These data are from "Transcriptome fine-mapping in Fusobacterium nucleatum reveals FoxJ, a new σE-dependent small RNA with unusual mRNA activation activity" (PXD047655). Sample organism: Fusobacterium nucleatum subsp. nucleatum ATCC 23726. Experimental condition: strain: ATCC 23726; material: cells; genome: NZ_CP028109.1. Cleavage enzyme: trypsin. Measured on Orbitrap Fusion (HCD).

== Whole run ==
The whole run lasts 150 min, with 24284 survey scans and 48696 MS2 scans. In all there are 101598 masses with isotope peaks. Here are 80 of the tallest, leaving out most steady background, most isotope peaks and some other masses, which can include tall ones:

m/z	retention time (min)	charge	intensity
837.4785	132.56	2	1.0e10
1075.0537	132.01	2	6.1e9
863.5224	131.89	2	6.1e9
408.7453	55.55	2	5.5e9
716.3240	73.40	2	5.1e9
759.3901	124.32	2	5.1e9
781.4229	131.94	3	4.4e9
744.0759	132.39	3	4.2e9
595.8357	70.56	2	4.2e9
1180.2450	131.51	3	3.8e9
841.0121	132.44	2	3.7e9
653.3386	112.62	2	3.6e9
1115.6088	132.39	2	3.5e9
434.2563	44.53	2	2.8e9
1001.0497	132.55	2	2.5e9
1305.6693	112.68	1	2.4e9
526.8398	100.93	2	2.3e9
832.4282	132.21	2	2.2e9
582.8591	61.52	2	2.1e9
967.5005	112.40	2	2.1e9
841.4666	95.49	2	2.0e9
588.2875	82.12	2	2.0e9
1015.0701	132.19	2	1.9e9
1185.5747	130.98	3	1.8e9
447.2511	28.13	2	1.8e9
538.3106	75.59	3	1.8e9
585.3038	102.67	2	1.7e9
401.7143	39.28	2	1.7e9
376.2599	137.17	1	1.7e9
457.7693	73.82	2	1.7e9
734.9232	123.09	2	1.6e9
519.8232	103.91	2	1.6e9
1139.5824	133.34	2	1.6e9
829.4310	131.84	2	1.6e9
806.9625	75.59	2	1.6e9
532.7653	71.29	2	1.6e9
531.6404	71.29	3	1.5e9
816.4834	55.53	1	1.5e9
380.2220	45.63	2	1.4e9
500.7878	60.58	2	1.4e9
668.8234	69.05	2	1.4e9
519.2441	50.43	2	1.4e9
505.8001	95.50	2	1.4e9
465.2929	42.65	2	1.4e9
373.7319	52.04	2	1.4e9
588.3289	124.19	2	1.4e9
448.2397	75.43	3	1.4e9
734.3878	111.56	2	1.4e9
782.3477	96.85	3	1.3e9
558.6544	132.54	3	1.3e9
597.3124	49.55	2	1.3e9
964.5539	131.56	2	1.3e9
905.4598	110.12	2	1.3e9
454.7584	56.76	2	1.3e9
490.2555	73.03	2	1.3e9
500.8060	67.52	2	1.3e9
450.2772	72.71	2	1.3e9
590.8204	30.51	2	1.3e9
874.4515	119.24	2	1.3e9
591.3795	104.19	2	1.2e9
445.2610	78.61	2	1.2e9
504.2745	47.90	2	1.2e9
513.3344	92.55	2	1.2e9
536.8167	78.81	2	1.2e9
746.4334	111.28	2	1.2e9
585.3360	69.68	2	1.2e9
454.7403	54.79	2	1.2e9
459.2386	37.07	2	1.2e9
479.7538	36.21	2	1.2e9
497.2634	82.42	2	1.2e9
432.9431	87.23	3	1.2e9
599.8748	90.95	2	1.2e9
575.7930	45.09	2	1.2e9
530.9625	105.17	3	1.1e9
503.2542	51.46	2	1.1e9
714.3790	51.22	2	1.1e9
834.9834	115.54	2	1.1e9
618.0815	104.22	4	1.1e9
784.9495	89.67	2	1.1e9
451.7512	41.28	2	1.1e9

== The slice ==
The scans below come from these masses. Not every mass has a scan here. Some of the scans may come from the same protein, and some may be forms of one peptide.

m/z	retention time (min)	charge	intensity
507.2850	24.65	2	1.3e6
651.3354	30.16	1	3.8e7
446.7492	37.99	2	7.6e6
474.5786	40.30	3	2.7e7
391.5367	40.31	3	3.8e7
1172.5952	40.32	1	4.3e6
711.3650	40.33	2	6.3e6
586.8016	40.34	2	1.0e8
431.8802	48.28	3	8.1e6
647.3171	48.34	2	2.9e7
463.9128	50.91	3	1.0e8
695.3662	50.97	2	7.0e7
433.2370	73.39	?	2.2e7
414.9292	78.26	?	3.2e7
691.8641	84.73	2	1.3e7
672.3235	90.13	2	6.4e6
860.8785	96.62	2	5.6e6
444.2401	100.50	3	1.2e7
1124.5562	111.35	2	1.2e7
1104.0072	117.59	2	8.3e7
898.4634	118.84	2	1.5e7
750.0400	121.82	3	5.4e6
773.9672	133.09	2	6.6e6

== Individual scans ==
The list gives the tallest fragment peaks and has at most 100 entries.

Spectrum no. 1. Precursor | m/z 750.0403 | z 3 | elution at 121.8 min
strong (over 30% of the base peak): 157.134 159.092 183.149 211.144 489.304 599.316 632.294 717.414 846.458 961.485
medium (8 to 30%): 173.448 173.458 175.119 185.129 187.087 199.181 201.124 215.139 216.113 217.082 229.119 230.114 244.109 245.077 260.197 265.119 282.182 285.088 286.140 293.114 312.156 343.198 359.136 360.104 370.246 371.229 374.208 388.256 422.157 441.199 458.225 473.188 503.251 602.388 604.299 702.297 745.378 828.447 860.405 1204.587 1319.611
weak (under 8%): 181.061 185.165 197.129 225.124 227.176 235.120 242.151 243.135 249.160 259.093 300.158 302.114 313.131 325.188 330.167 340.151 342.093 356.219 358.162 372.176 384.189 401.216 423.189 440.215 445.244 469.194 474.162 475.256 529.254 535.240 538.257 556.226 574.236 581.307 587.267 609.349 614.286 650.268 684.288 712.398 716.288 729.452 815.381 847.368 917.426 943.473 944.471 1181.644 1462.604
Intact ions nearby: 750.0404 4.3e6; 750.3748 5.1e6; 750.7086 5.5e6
Likeliest peptide: AIPIYEELDGWDEDITQIK
Chance of being right: 99%
Source protein: Adenylosuccinate synthetase (purA, P58793)
Matched peaks:
157.134,a2
159.092,W immonium
185.129,b2
260.197,y2
282.182,b3
286.140,int LDG
312.156,int DIT-H2O
325.188,int ITQ-H2O
330.167,int DIT
340.151,int ELD-H2O
342.093,int DED-H2O
343.198,int ITQ
358.162,int ELD
359.136,int DGW
360.104,int DED
370.246,y3-H2O
371.229,y3-NH3
372.176,int EEL
374.208,int PIY
388.256,y3
422.157,int YEE
458.225,int DITQ
473.188,int DEDI
474.162,int DGWD
489.304,y4
503.251,int PIYE
535.240,int IYEE
602.388,y5
632.294,int PIYEE
717.414,y6
745.378,int PIYEEL
828.447,y7-H2O
846.458,y7
943.473,y8-H2O
944.471,y8-H2O M+1
961.485,y8
1204.587,y10
1319.611,y11

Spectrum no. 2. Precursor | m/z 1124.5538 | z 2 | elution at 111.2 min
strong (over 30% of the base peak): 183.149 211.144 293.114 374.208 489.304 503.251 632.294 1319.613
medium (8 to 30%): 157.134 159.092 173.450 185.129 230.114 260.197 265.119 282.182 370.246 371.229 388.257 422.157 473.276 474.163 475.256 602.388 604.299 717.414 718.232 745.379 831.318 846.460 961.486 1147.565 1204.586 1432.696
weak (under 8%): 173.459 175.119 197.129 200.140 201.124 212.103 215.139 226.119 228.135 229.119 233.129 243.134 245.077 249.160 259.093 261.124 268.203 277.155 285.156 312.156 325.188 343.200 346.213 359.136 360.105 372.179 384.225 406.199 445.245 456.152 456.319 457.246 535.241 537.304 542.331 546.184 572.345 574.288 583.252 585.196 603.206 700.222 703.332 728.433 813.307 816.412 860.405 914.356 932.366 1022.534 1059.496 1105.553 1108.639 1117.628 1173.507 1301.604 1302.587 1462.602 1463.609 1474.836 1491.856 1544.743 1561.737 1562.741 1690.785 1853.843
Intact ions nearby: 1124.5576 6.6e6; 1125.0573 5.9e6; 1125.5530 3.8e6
Same neutral mass as scan 1, in a different charge state, but 11 min earlier. Shared peaks include that scan's y3, y4, y5, y6, y7, y8, y10 and y11.
Likeliest peptide: AIPIYEELDGWDEDITQIK
Chance of being right: 99%
Source protein: Adenylosuccinate synthetase (purA, P58793)
Matched peaks:
157.134,a2
159.092,W immonium
185.129,b2
260.197,y2
282.182,b3
325.188,int ITQ-H2O
343.200,int ITQ
359.136,int DGW
360.105,int DED
370.246,y3-H2O
371.229,y3-NH3
372.179,int EEL
374.208,int PIY
388.257,y3
406.199,int IYE
422.157,int YEE
474.163,int DGWD
489.304,y4
503.251,int PIYE
535.241,int IYEE
546.184,int WDED
574.288,y9^2+
602.388,y5
632.294,int PIYEE
717.414,y6
745.379,int PIYEEL
816.412,b7
846.460,y7
961.486,y8
1147.565,y9
1204.586,y10
1301.604,y11-H2O
1302.587,y11-NH3
1319.613,y11
1432.696,y12
1561.737,y13
1562.741,y13 M+1
1690.785,y14
1853.843,y15

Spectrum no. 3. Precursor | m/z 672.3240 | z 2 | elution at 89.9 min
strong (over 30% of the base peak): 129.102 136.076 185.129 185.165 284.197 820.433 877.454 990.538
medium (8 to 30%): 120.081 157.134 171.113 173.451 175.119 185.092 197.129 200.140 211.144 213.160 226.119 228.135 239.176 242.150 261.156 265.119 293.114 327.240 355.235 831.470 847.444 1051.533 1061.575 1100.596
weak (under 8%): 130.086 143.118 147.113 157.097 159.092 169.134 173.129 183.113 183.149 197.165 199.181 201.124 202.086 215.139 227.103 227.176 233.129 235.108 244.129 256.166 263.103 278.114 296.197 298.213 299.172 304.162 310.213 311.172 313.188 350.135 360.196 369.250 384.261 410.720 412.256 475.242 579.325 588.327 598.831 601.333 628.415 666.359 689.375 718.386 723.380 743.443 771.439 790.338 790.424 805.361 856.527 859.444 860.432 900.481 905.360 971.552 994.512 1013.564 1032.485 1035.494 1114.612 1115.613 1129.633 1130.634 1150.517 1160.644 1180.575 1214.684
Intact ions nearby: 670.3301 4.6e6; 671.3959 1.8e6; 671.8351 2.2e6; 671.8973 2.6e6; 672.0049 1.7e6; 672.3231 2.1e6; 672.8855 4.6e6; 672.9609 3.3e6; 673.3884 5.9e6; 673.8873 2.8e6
Likeliest peptide: YEGFGTTLWNR
Chance of being right: 99%
Source protein: Uncharacterized protein (HMPREF0397_0939, D5RCK4)
Matched peaks:
120.081,F immonium
136.076,Y immonium
159.092,W immonium
175.119,y1
265.119,a2
293.114,b2
350.135,b3
475.242,y3
588.327,y4
689.375,y5
790.424,y6
847.444,y7
994.512,y8
1051.533,y9
1180.575,y10
Likely co-fragmented peptide: NLTLEVAEISPR [z=2] - b2 228.135, y5 601.333, y7 771.439, y8 900.481, y9 1013.564, y10 1114.612

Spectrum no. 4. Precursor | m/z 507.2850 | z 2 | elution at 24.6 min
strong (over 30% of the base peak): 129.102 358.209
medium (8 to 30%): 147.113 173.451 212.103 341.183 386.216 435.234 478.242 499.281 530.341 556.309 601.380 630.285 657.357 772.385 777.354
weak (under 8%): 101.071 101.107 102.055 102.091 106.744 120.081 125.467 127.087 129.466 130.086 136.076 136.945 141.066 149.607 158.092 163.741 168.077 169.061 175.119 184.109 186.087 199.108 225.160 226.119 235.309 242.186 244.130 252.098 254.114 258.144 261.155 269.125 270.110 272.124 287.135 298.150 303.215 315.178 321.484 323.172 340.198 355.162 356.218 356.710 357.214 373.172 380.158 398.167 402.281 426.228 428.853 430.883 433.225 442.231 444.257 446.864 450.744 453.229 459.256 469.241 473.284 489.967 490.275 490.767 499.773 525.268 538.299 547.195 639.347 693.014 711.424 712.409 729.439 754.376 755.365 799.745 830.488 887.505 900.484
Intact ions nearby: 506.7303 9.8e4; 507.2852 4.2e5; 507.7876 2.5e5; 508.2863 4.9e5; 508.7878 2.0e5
Likeliest peptide: LKDTPTPNK
Chance of being right: 99%
Source protein: Pyruvate formate-lyase-activating enzyme (pflA, D5RDZ8)
Matched peaks:
101.107,K immonium
129.102,y1-H2O
130.086,y1-NH3
147.113,y1
225.160,b2-NH3
242.186,b2
244.130,y2-NH3
261.155,y2
340.198,y3-H2O
341.183,y3-NH3
357.214,b3
358.209,y3
442.231,y4-NH3
450.744,y8^2+
459.256,y4
538.299,y5-H2O
556.309,y5
657.357,y6
754.376,y7-H2O
755.365,y7-NH3
772.385,y7
900.484,y8

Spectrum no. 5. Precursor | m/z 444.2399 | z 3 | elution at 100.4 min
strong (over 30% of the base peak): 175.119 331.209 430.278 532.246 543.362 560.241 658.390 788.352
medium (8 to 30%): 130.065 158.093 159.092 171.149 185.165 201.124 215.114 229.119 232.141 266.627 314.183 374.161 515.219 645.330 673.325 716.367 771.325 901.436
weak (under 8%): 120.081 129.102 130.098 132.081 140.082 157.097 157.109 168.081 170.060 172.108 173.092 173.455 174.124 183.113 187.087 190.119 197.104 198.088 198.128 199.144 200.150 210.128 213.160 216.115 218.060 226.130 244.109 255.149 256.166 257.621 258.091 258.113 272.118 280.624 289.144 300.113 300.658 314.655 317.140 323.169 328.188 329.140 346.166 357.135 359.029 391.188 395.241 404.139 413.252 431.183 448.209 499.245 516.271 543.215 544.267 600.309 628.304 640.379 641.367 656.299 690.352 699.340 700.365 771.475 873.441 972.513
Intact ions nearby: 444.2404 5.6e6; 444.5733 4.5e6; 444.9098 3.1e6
Likeliest peptide: RC(cam)GWLDLVVGR
Chance of being right: 99%
Source protein: Adenylosuccinate synthetase (purA, P58793)
Matched peaks:
129.102,int VG-CO
157.097,int VG
157.109,y1-H2O
158.093,y1-NH3
159.092,W immonium
171.149,int VV-CO
175.119,y1
185.165,int LV-CO
199.144,int VV
200.150,int VV M+1
201.124,int LD-CO
213.160,int LV
215.114,y2-NH3
216.115,int GW-CO
218.060,int C(cam)G
229.119,int LD
232.141,y2
244.109,int GW
256.166,int VVG
280.624,b4^2+
289.144,a2
300.113,b2-NH3
314.183,y3-NH3
317.140,b2
328.188,int DLV
331.209,y3
346.166,a3
357.135,b3-NH3
374.161,b3
404.139,int C(cam)GW
413.252,y4-NH3
430.278,y4
532.246,a4
543.215,b4-NH3
543.362,y5
560.241,b4
640.379,y6-H2O
641.367,y6-NH3
645.330,a5
656.299,b5-NH3
658.390,y6
673.325,b5
771.325,b6-NH3
771.475,y7
788.352,b6
873.441,a7
901.436,b7

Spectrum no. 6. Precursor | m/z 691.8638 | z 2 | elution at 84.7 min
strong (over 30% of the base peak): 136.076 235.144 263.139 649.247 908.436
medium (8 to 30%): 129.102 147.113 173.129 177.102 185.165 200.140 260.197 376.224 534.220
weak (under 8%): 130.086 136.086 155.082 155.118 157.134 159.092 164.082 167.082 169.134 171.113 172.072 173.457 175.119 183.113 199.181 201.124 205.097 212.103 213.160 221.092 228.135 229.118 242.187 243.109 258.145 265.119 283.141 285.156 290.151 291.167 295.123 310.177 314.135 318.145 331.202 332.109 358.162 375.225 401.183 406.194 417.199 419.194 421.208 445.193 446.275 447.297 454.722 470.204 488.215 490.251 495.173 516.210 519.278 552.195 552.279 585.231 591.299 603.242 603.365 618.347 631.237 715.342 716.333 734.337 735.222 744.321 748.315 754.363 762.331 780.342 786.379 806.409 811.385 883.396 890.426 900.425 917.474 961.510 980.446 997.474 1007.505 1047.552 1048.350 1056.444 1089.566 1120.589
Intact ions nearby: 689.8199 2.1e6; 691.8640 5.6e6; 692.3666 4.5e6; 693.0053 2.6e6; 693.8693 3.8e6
Likeliest peptide: YVLVPGYTDDIK
Chance of being right: 99%
Source protein: Pyruvate formate-lyase-activating enzyme (pflA, D5RDZ8)
Matched peaks:
129.102,y1-H2O
130.086,y1-NH3
136.076,Y immonium
147.113,y1
155.082,int PG
185.165,int VL-CO
201.124,int DI-CO
213.160,int VL
221.092,int GY
229.118,int DI
235.144,a2
242.187,y2-H2O
260.197,y2
263.139,b2
265.119,int YT
318.145,int PGY
332.109,int TDD
375.225,y3
376.224,b3
406.194,y7^2+
419.194,int PGYT
445.193,int TDDI
454.722,y8^2+
490.251,y4
495.173,int YTDD
534.220,int PGYTD
591.299,y5
649.247,int PGYTDD
754.363,y6
811.385,y7
890.426,y8-H2O
908.436,y8
1007.505,y9
1120.589,y10

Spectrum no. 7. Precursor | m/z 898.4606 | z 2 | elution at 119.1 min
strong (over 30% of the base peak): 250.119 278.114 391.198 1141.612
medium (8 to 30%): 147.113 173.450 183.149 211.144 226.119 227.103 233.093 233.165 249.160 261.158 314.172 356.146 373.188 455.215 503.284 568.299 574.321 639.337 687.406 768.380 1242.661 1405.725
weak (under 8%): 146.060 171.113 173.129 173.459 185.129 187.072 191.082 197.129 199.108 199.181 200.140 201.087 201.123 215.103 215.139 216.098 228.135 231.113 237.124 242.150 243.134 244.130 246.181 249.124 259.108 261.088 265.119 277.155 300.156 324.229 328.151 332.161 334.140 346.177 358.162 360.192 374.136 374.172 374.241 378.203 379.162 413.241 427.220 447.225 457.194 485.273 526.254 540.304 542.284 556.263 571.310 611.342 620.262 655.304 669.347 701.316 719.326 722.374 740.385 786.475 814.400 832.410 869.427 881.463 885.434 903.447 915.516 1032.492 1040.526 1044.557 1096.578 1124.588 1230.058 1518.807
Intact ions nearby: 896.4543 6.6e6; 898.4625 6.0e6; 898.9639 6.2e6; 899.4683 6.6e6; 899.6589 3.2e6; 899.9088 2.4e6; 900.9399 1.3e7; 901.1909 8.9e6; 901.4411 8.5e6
Likeliest peptide: NYIYTPEEVLAELNK
Chance of being right: 99%
Source protein: Pyruvate formate-lyase-activating enzyme (pflA, D5RDZ8)
Matched peaks:
147.113,y1
171.113,int TP-CO
185.129,int LA
199.108,int TP
200.140,int LN-CO
201.087,int AE
215.139,int EL-CO
227.103,int PE
228.135,int LN
237.124,int YT-CO
243.134,int EL
244.130,y2-NH3
249.160,int YI-CO
250.119,a2
261.088,b2-NH3
261.158,y2
265.119,int YT
277.155,int YI
278.114,b2
314.172,int LAE
328.151,int TPE
356.146,int PEE
358.162,int EEV
360.192,int IYT-H2O
373.188,b3-H2O
374.172,b3-NH3
374.241,y3
378.203,int IYT
391.198,b3
413.241,int EVLA
455.215,int PEEV
457.194,int TPEE
485.273,y4-H2O
503.284,y4
568.299,int PEEVL
571.310,y10^2+
574.321,y5
639.337,int PEEVLA
655.304,b5
687.406,y6
786.475,y7
915.516,y8
1044.557,y9
1124.588,y10-NH3
1141.612,y10
1242.661,y11
1405.725,y12
1518.807,y13

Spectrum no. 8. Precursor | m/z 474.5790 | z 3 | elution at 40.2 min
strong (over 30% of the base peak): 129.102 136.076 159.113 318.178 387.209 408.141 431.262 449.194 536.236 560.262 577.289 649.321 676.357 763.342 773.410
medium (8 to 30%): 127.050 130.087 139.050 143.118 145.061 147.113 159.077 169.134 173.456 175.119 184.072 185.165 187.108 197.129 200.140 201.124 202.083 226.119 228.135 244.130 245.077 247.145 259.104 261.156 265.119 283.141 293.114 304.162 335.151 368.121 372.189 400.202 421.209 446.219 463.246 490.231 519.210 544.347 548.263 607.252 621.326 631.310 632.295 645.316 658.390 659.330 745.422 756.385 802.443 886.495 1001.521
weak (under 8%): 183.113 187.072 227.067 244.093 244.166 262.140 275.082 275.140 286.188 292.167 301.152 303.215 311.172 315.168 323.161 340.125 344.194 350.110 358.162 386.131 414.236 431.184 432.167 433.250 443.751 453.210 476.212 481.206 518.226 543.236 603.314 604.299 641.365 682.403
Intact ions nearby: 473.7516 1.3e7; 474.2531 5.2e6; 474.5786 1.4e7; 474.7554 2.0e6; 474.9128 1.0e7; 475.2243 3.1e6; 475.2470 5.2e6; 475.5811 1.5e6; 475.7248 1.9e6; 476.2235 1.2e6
Likeliest peptide: KYEDLPVNC(cam)RK
Chance of being right: 99%
Source protein: Adenylosuccinate synthetase (purA, P58793)
Matched peaks:
129.102,y1-H2O
130.087,y1-NH3
136.076,Y immonium
147.113,y1
275.140,b2-NH3
286.188,y2-NH3
292.167,b2
303.215,y2
311.172,int PVN
358.162,int EDL
387.209,y6^2+
408.141,int YED
421.209,b3
431.184,int NC(cam)R
443.751,y7^2+
446.219,y3-NH3
463.246,y3
518.226,b4-H2O
519.210,b4-NH3
536.236,b4
560.262,b9^2+
577.289,y4
621.326,a5
631.310,b5-H2O
632.295,b5-NH3
649.321,b5
659.330,y5-NH3
676.357,y5
756.385,y6-NH3
773.410,y6
886.495,y7
1001.521,y8
Likely co-fragmented peptide: SVGVMGDER [z=2] - y1 175.119, b2 187.108, b3 244.130, y2 304.162, y4 476.212, y5 607.252, y7 763.342

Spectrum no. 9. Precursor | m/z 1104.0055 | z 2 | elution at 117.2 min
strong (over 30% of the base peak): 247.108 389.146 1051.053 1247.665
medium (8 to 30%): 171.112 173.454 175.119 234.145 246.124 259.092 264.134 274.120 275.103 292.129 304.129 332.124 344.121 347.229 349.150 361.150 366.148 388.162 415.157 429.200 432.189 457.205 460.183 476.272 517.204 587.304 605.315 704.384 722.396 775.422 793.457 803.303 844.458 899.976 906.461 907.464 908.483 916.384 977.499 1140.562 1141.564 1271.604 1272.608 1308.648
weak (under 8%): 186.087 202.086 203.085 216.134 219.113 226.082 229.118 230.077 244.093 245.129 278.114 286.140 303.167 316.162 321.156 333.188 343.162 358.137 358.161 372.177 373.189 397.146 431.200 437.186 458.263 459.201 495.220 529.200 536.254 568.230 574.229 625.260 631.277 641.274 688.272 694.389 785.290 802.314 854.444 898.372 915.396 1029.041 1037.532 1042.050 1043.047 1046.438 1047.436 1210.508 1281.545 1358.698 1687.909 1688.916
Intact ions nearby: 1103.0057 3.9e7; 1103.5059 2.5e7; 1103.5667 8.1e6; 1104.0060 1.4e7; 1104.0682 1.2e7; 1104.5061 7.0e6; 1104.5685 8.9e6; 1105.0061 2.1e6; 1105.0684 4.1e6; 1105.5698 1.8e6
Likeliest peptide: no confident match
A peptide near this m/z would explain some peaks: QYGGAGGDNLMYAMAVEELSK [z=2] - y2 234.145, b2 292.129, y3 347.229, b3 349.150, y4 476.272, y5 605.315, y6 704.384, y7 775.422, y8 906.461, y9 977.499, y10 1140.562, y11 1271.604

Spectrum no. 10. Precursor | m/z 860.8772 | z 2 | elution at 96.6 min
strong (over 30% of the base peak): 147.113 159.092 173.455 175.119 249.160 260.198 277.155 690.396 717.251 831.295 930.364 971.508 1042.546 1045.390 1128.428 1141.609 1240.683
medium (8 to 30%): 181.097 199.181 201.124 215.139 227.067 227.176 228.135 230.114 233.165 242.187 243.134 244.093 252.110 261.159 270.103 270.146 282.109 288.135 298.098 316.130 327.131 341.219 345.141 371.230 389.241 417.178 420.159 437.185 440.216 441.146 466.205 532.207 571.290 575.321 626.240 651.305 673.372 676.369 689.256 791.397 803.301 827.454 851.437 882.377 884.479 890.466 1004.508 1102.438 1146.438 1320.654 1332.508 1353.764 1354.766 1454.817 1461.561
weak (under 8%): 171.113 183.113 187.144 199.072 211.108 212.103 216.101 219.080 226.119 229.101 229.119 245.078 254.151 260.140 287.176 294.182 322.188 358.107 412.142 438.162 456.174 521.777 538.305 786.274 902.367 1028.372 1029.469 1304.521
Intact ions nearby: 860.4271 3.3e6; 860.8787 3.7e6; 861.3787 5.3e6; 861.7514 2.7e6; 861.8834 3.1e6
Likeliest peptide: C(pyrocam)LYC(cam)HNVDTWELK
Chance of being right: 70%
Source protein: Pyruvate formate-lyase-activating enzyme (pflA, D5RDZ8), if the peptide is right
Matched peaks:
147.113,y1
159.092,W immonium
229.101,a2
242.187,y2-H2O
260.198,y2
371.230,y3-H2O
389.241,y3
412.142,int C(cam)HN
417.178,int TWE
420.159,b3
437.185,int LYC(cam)
466.205,int HNVD
532.207,int DTWE
571.290,y9^2+
575.321,y4
651.305,y10^2+
676.369,y5
689.256,a5
717.251,b5
791.397,y6
803.301,a6
831.295,b6
890.466,y7
902.367,a7
930.364,b7
1004.508,y8
1028.372,b8-NH3
1045.390,b8
1128.428,b9-H2O
1146.438,b9
1304.521,a10
1332.508,b10
1461.561,b11

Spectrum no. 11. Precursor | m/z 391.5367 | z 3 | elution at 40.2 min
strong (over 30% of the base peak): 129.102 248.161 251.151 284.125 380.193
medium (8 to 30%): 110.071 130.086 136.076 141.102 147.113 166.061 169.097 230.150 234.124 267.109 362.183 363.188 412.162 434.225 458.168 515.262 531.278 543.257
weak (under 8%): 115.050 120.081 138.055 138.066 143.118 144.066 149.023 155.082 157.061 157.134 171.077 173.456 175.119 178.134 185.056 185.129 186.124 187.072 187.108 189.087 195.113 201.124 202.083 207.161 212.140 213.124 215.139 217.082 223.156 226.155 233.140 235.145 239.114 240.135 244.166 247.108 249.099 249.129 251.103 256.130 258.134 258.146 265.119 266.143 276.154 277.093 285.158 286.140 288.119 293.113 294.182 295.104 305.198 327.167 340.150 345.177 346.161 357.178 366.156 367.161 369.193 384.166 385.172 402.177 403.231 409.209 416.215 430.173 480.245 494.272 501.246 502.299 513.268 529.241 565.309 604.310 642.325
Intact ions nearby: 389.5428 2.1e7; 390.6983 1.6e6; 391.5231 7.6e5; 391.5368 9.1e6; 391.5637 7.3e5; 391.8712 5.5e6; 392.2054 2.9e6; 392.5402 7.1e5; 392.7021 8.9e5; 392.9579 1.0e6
Likeliest peptide: IHEYVPADTK
Chance of being right: 99%
Source protein: Adenylosuccinate synthetase (purA, P58793)
Matched peaks:
110.071,H immonium
129.102,y1-H2O
130.086,y1-NH3
136.076,Y immonium
141.102,int PA-CO
147.113,y1
169.097,int PA
187.072,int AD
189.087,int DT-CO
217.082,int DT
223.156,a2
230.150,y2-H2O
233.140,b2-H2O
239.114,int HE-CO
248.161,y2
249.099,int HE-H2O
251.151,b2
265.119,int EY-CO
266.143,y5^2+
267.109,int HE
284.125,int PAD
288.119,int ADT
293.113,int EY
345.177,y3-H2O
346.161,y3-NH3
362.183,b3-H2O
363.188,y3
380.193,b3
385.172,int PADT
412.162,int HEY-H2O
416.215,y4-H2O
430.173,int HEY
434.225,y4
513.268,y5-H2O
515.262,a4
529.241,int HEYV
531.278,y5
543.257,b4
642.325,b5

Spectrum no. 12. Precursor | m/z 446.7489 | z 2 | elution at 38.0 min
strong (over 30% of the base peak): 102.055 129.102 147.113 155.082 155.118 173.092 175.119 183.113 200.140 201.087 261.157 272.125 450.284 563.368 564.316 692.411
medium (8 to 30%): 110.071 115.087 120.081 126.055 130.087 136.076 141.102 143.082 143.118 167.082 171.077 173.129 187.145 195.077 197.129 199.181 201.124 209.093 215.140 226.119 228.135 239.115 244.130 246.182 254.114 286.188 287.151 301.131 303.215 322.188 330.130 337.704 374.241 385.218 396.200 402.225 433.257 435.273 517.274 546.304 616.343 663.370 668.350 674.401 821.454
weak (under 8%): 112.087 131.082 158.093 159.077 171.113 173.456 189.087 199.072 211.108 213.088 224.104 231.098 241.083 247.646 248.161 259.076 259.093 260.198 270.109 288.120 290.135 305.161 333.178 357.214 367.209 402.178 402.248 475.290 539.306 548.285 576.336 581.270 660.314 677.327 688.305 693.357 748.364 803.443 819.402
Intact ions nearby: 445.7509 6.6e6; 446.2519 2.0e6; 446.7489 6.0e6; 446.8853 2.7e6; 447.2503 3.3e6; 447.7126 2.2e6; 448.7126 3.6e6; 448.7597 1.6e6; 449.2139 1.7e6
Likeliest peptide: AEEIFRK
Chance of being right: 99%
Source protein: Pyruvate formate-lyase-activating enzyme (pflA, D5RDZ8)
Matched peaks:
102.055,E immonium
112.087,R-NH3 immonium
120.081,F immonium
129.102,y1-H2O
130.087,y1-NH3
147.113,y1
173.092,a2
201.087,b2
286.188,y2-NH3
303.215,y2
330.130,b3
337.704,y5-H2O^2+
402.225,y6-H2O^2+
433.257,y3-NH3
450.284,y3
546.304,int EIFR
563.368,y4
674.401,y5-H2O
692.411,y5
803.443,y6-H2O
821.454,y6

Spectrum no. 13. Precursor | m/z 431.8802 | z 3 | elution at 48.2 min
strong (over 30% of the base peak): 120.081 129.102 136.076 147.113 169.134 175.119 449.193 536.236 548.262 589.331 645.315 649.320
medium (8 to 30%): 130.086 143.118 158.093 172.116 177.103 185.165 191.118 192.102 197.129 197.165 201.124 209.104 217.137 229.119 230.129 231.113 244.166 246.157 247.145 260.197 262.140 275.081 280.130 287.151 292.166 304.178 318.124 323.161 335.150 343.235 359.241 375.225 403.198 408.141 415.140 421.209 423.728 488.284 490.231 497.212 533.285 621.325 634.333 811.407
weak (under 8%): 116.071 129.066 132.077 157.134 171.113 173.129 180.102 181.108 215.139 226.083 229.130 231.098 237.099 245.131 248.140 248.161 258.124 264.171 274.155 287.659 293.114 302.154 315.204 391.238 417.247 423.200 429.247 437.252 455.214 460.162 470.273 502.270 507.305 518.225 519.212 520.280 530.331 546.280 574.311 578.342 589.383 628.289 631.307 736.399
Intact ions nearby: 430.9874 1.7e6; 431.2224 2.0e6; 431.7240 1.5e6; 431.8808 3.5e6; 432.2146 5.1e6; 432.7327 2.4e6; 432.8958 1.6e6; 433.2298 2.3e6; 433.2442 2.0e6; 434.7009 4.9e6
Compared with scan 8, this peptide measures about 128.10 Da lighter. The peaks in common include scan 8's b2, b3, b4 and b5. Moved by the same mass: scan 8's y2 to 175.119 (y1 here), y3 to 335.150 (y2 here), y4 to 449.193 (y3 here), y5 to 548.262 (y4 here), y6 to 645.315 (y5 here).
Likeliest peptide: KYEDLPVNC(cam)R
Chance of being right: 99%
Source protein: Adenylosuccinate synthetase (purA, P58793)
Matched peaks:
136.076,Y immonium
158.093,y1-NH3
175.119,y1
264.171,a2
274.155,b2-H2O
292.166,b2
318.124,y2-NH3
323.161,y5^2+
335.150,y2
403.198,b3-H2O
408.141,int YED
421.209,b3
449.193,y3
455.214,int EDLP
518.225,b4-H2O
519.212,b4-NH3
536.236,b4
548.262,y4
621.325,a5
628.289,y5-NH3
631.307,b5-H2O
645.315,y5
649.320,b5

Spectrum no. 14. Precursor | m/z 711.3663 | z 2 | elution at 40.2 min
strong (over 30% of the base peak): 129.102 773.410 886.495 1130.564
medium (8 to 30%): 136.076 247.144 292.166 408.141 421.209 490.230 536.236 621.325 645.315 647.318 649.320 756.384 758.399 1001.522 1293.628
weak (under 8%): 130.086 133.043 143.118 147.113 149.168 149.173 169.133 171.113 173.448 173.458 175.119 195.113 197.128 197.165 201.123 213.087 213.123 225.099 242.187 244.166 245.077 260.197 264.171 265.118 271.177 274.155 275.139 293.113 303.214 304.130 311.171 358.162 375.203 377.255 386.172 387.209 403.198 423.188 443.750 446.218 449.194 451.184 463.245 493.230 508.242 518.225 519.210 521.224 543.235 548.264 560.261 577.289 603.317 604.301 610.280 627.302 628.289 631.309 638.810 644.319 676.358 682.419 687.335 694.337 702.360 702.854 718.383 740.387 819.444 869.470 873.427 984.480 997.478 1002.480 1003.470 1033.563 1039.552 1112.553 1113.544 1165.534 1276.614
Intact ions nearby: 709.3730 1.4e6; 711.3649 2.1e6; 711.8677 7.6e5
The same neutral mass as scan 8, in a different charge state and at about the same time. Shared peaks include that scan's y3, y4, y5, y6, y6^2+, y7, y7^2+ and y8.
Likeliest peptide: KYEDLPVNC(cam)RK
Chance of being right: 99%
Source protein: Adenylosuccinate synthetase (purA, P58793)
Matched peaks:
129.102,y1-H2O
130.086,y1-NH3
133.043,C(cam) immonium
136.076,Y immonium
147.113,y1
169.133,int PV-CO
197.128,int PV
245.077,int ED
264.171,a2
265.118,int YE-CO
274.155,b2-H2O
275.139,b2-NH3
292.166,b2
293.113,int YE
303.214,y2
311.171,int PVN
358.162,int EDL
387.209,y6^2+
403.198,b3-H2O
408.141,int YED
421.209,b3
443.750,y7^2+
446.218,y3-NH3
463.245,y3
508.242,a4
518.225,b4-H2O
519.210,b4-NH3
521.224,int YEDL
536.236,b4
560.261,b9^2+
577.289,y4
621.325,a5
627.302,int PVNC(cam)R
631.309,b5-H2O
638.810,y10-NH3^2+
647.318,y10^2+
649.320,b5
676.358,y5
702.360,precursor-H2O^2+
702.854,precursor-NH3^2+
756.384,y6-NH3
773.410,y6
869.470,y7-NH3
886.495,y7
1001.522,y8
1112.553,y9-H2O
1113.544,y9-NH3
1130.564,y9
1293.628,y10

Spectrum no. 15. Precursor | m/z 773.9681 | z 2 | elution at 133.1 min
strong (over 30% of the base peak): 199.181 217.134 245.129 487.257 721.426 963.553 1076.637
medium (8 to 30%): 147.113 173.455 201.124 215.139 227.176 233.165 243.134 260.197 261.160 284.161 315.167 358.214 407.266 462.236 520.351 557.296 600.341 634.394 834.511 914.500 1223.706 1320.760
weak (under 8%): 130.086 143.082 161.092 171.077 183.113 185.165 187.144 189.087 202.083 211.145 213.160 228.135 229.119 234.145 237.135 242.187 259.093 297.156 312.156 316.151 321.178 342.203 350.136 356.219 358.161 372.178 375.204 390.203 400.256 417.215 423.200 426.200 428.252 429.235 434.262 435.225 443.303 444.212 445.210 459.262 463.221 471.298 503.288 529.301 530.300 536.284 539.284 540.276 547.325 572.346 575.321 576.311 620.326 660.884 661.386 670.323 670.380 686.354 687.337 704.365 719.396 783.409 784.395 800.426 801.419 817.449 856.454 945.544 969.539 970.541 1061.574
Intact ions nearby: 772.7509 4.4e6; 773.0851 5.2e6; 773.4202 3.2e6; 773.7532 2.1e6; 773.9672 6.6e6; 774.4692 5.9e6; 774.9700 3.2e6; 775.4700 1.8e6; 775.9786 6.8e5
Likeliest peptide: ILPFLEISNLFLK
Chance of being right: 99%
Source protein: Uncharacterized protein (HMPREF0397_0939, D5RCK4)
Matched peaks:
130.086,y1-NH3
147.113,y1
199.181,a2
227.176,b2
242.187,y2-H2O
260.197,y2
297.156,int ISN-H2O
315.167,int ISN
356.219,int LEI
358.214,int LPF
375.204,int NLF
390.203,int FLE
407.266,y3
428.252,int ISNL
443.303,a4
444.212,int EISN
462.236,int SNLF
471.298,b4
487.257,int PFLE
503.288,int FLEI
520.351,y4
600.341,int PFLEI
634.394,y5
660.884,y11^2+
661.386,y11^2+ M+1
721.426,y6
834.511,y7
945.544,y8-H2O
963.553,y8
1076.637,y9
1223.706,y10
1320.760,y11
Likely co-fragmented peptide: STLEEVIFSDLIIHVADISSK [z=3] - b2 189.087, y2 234.145, y3 321.178, y4 434.262, y6 620.326, y7 719.396, y8 856.454, y9 969.539

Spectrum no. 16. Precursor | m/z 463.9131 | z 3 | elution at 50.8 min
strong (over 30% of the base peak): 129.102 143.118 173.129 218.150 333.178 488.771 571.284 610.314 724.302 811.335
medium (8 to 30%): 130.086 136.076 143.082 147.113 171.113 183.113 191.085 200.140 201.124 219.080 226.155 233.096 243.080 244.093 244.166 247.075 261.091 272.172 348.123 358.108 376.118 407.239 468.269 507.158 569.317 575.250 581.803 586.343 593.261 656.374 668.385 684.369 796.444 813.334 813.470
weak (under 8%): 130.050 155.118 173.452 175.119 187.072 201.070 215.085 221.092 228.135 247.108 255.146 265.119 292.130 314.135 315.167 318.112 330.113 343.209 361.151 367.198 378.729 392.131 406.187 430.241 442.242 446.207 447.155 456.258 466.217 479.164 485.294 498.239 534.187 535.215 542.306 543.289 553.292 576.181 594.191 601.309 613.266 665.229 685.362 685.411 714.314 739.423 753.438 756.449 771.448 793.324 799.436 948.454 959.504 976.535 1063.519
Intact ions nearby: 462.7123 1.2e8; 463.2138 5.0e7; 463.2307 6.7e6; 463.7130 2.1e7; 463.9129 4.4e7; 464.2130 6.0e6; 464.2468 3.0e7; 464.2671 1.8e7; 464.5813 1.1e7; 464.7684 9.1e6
Likeliest peptide: GIGGEYGAVTGRPR
Chance of being right: 99%
Source protein: Adenylosuccinate synthetase (purA, P58793)
Matched peaks:
136.076,Y immonium
143.118,a2
171.113,b2
175.119,y1
200.140,a3
228.135,b3
244.093,int GGE
255.146,y2-NH3
272.172,y2
292.130,int YGA
343.209,y6^2+
378.729,y7^2+
407.239,y8^2+
468.269,y4-NH3
485.294,y4
488.771,y9^2+
553.292,y10^2+
569.317,y5-NH3
581.803,y11^2+
586.343,y5
601.309,y12-H2O^2+
610.314,y12^2+
668.385,y6-NH3
685.411,y6
739.423,y7-NH3
756.449,y7
796.444,y8-NH3
813.470,y8
959.504,y9-NH3
976.535,y9

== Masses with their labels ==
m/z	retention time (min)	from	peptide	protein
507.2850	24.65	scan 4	LKDTPTPNK	pflA
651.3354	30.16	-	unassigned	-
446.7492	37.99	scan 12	AEEIFRK	pflA
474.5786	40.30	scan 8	KYEDLPVNC(cam)RK	purA
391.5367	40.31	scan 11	IHEYVPADTK	purA
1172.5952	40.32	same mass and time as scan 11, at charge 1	IHEYVPADTK	purA
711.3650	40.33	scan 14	KYEDLPVNC(cam)RK	purA
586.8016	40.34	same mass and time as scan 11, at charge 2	IHEYVPADTK	purA
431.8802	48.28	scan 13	KYEDLPVNC(cam)R	purA
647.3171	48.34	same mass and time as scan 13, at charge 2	KYEDLPVNC(cam)R	purA
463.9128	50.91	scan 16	GIGGEYGAVTGRPR	purA
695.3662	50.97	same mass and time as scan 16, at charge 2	GIGGEYGAVTGRPR	purA
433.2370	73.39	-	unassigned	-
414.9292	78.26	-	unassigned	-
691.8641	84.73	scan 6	YVLVPGYTDDIK	pflA
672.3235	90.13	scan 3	YEGFGTTLWNR	Uncharacterized protein (D5RCK4)
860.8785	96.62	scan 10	C(pyrocam)LYC(cam)HNVDTWELK (uncertain)	pflA, if the peptide is right
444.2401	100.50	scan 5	RC(cam)GWLDLVVGR	purA
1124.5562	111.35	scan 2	AIPIYEELDGWDEDITQIK	purA
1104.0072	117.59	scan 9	unassigned	-
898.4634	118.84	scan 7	NYIYTPEEVLAELNK	pflA
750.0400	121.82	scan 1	AIPIYEELDGWDEDITQIK	purA
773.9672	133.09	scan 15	ILPFLEISNLFLK	Uncharacterized protein (D5RCK4)

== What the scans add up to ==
- Scans 1, 2, 5, 8, 11, 13, 14 and 16: 6 peptides of Adenylosuccinate synthetase (purA, P58793). These scans cover residues 290-314, 351-360 and 365-394 of its 425 residues.
- Scans 3 and 15: 2 peptides of Uncharacterized protein (HMPREF0397_0939, D5RCK4). These scans cover residues 166-176 and 247-259 of its 418 residues.
- Scans 4, 6, 7 and 12: 4 peptides of Pyruvate formate-lyase-activating enzyme (pflA, D5RDZ8). These scans cover residues 47-61, 162-173, 213-221 and 227-233 of its 243 residues. Scan 10 may belong here too.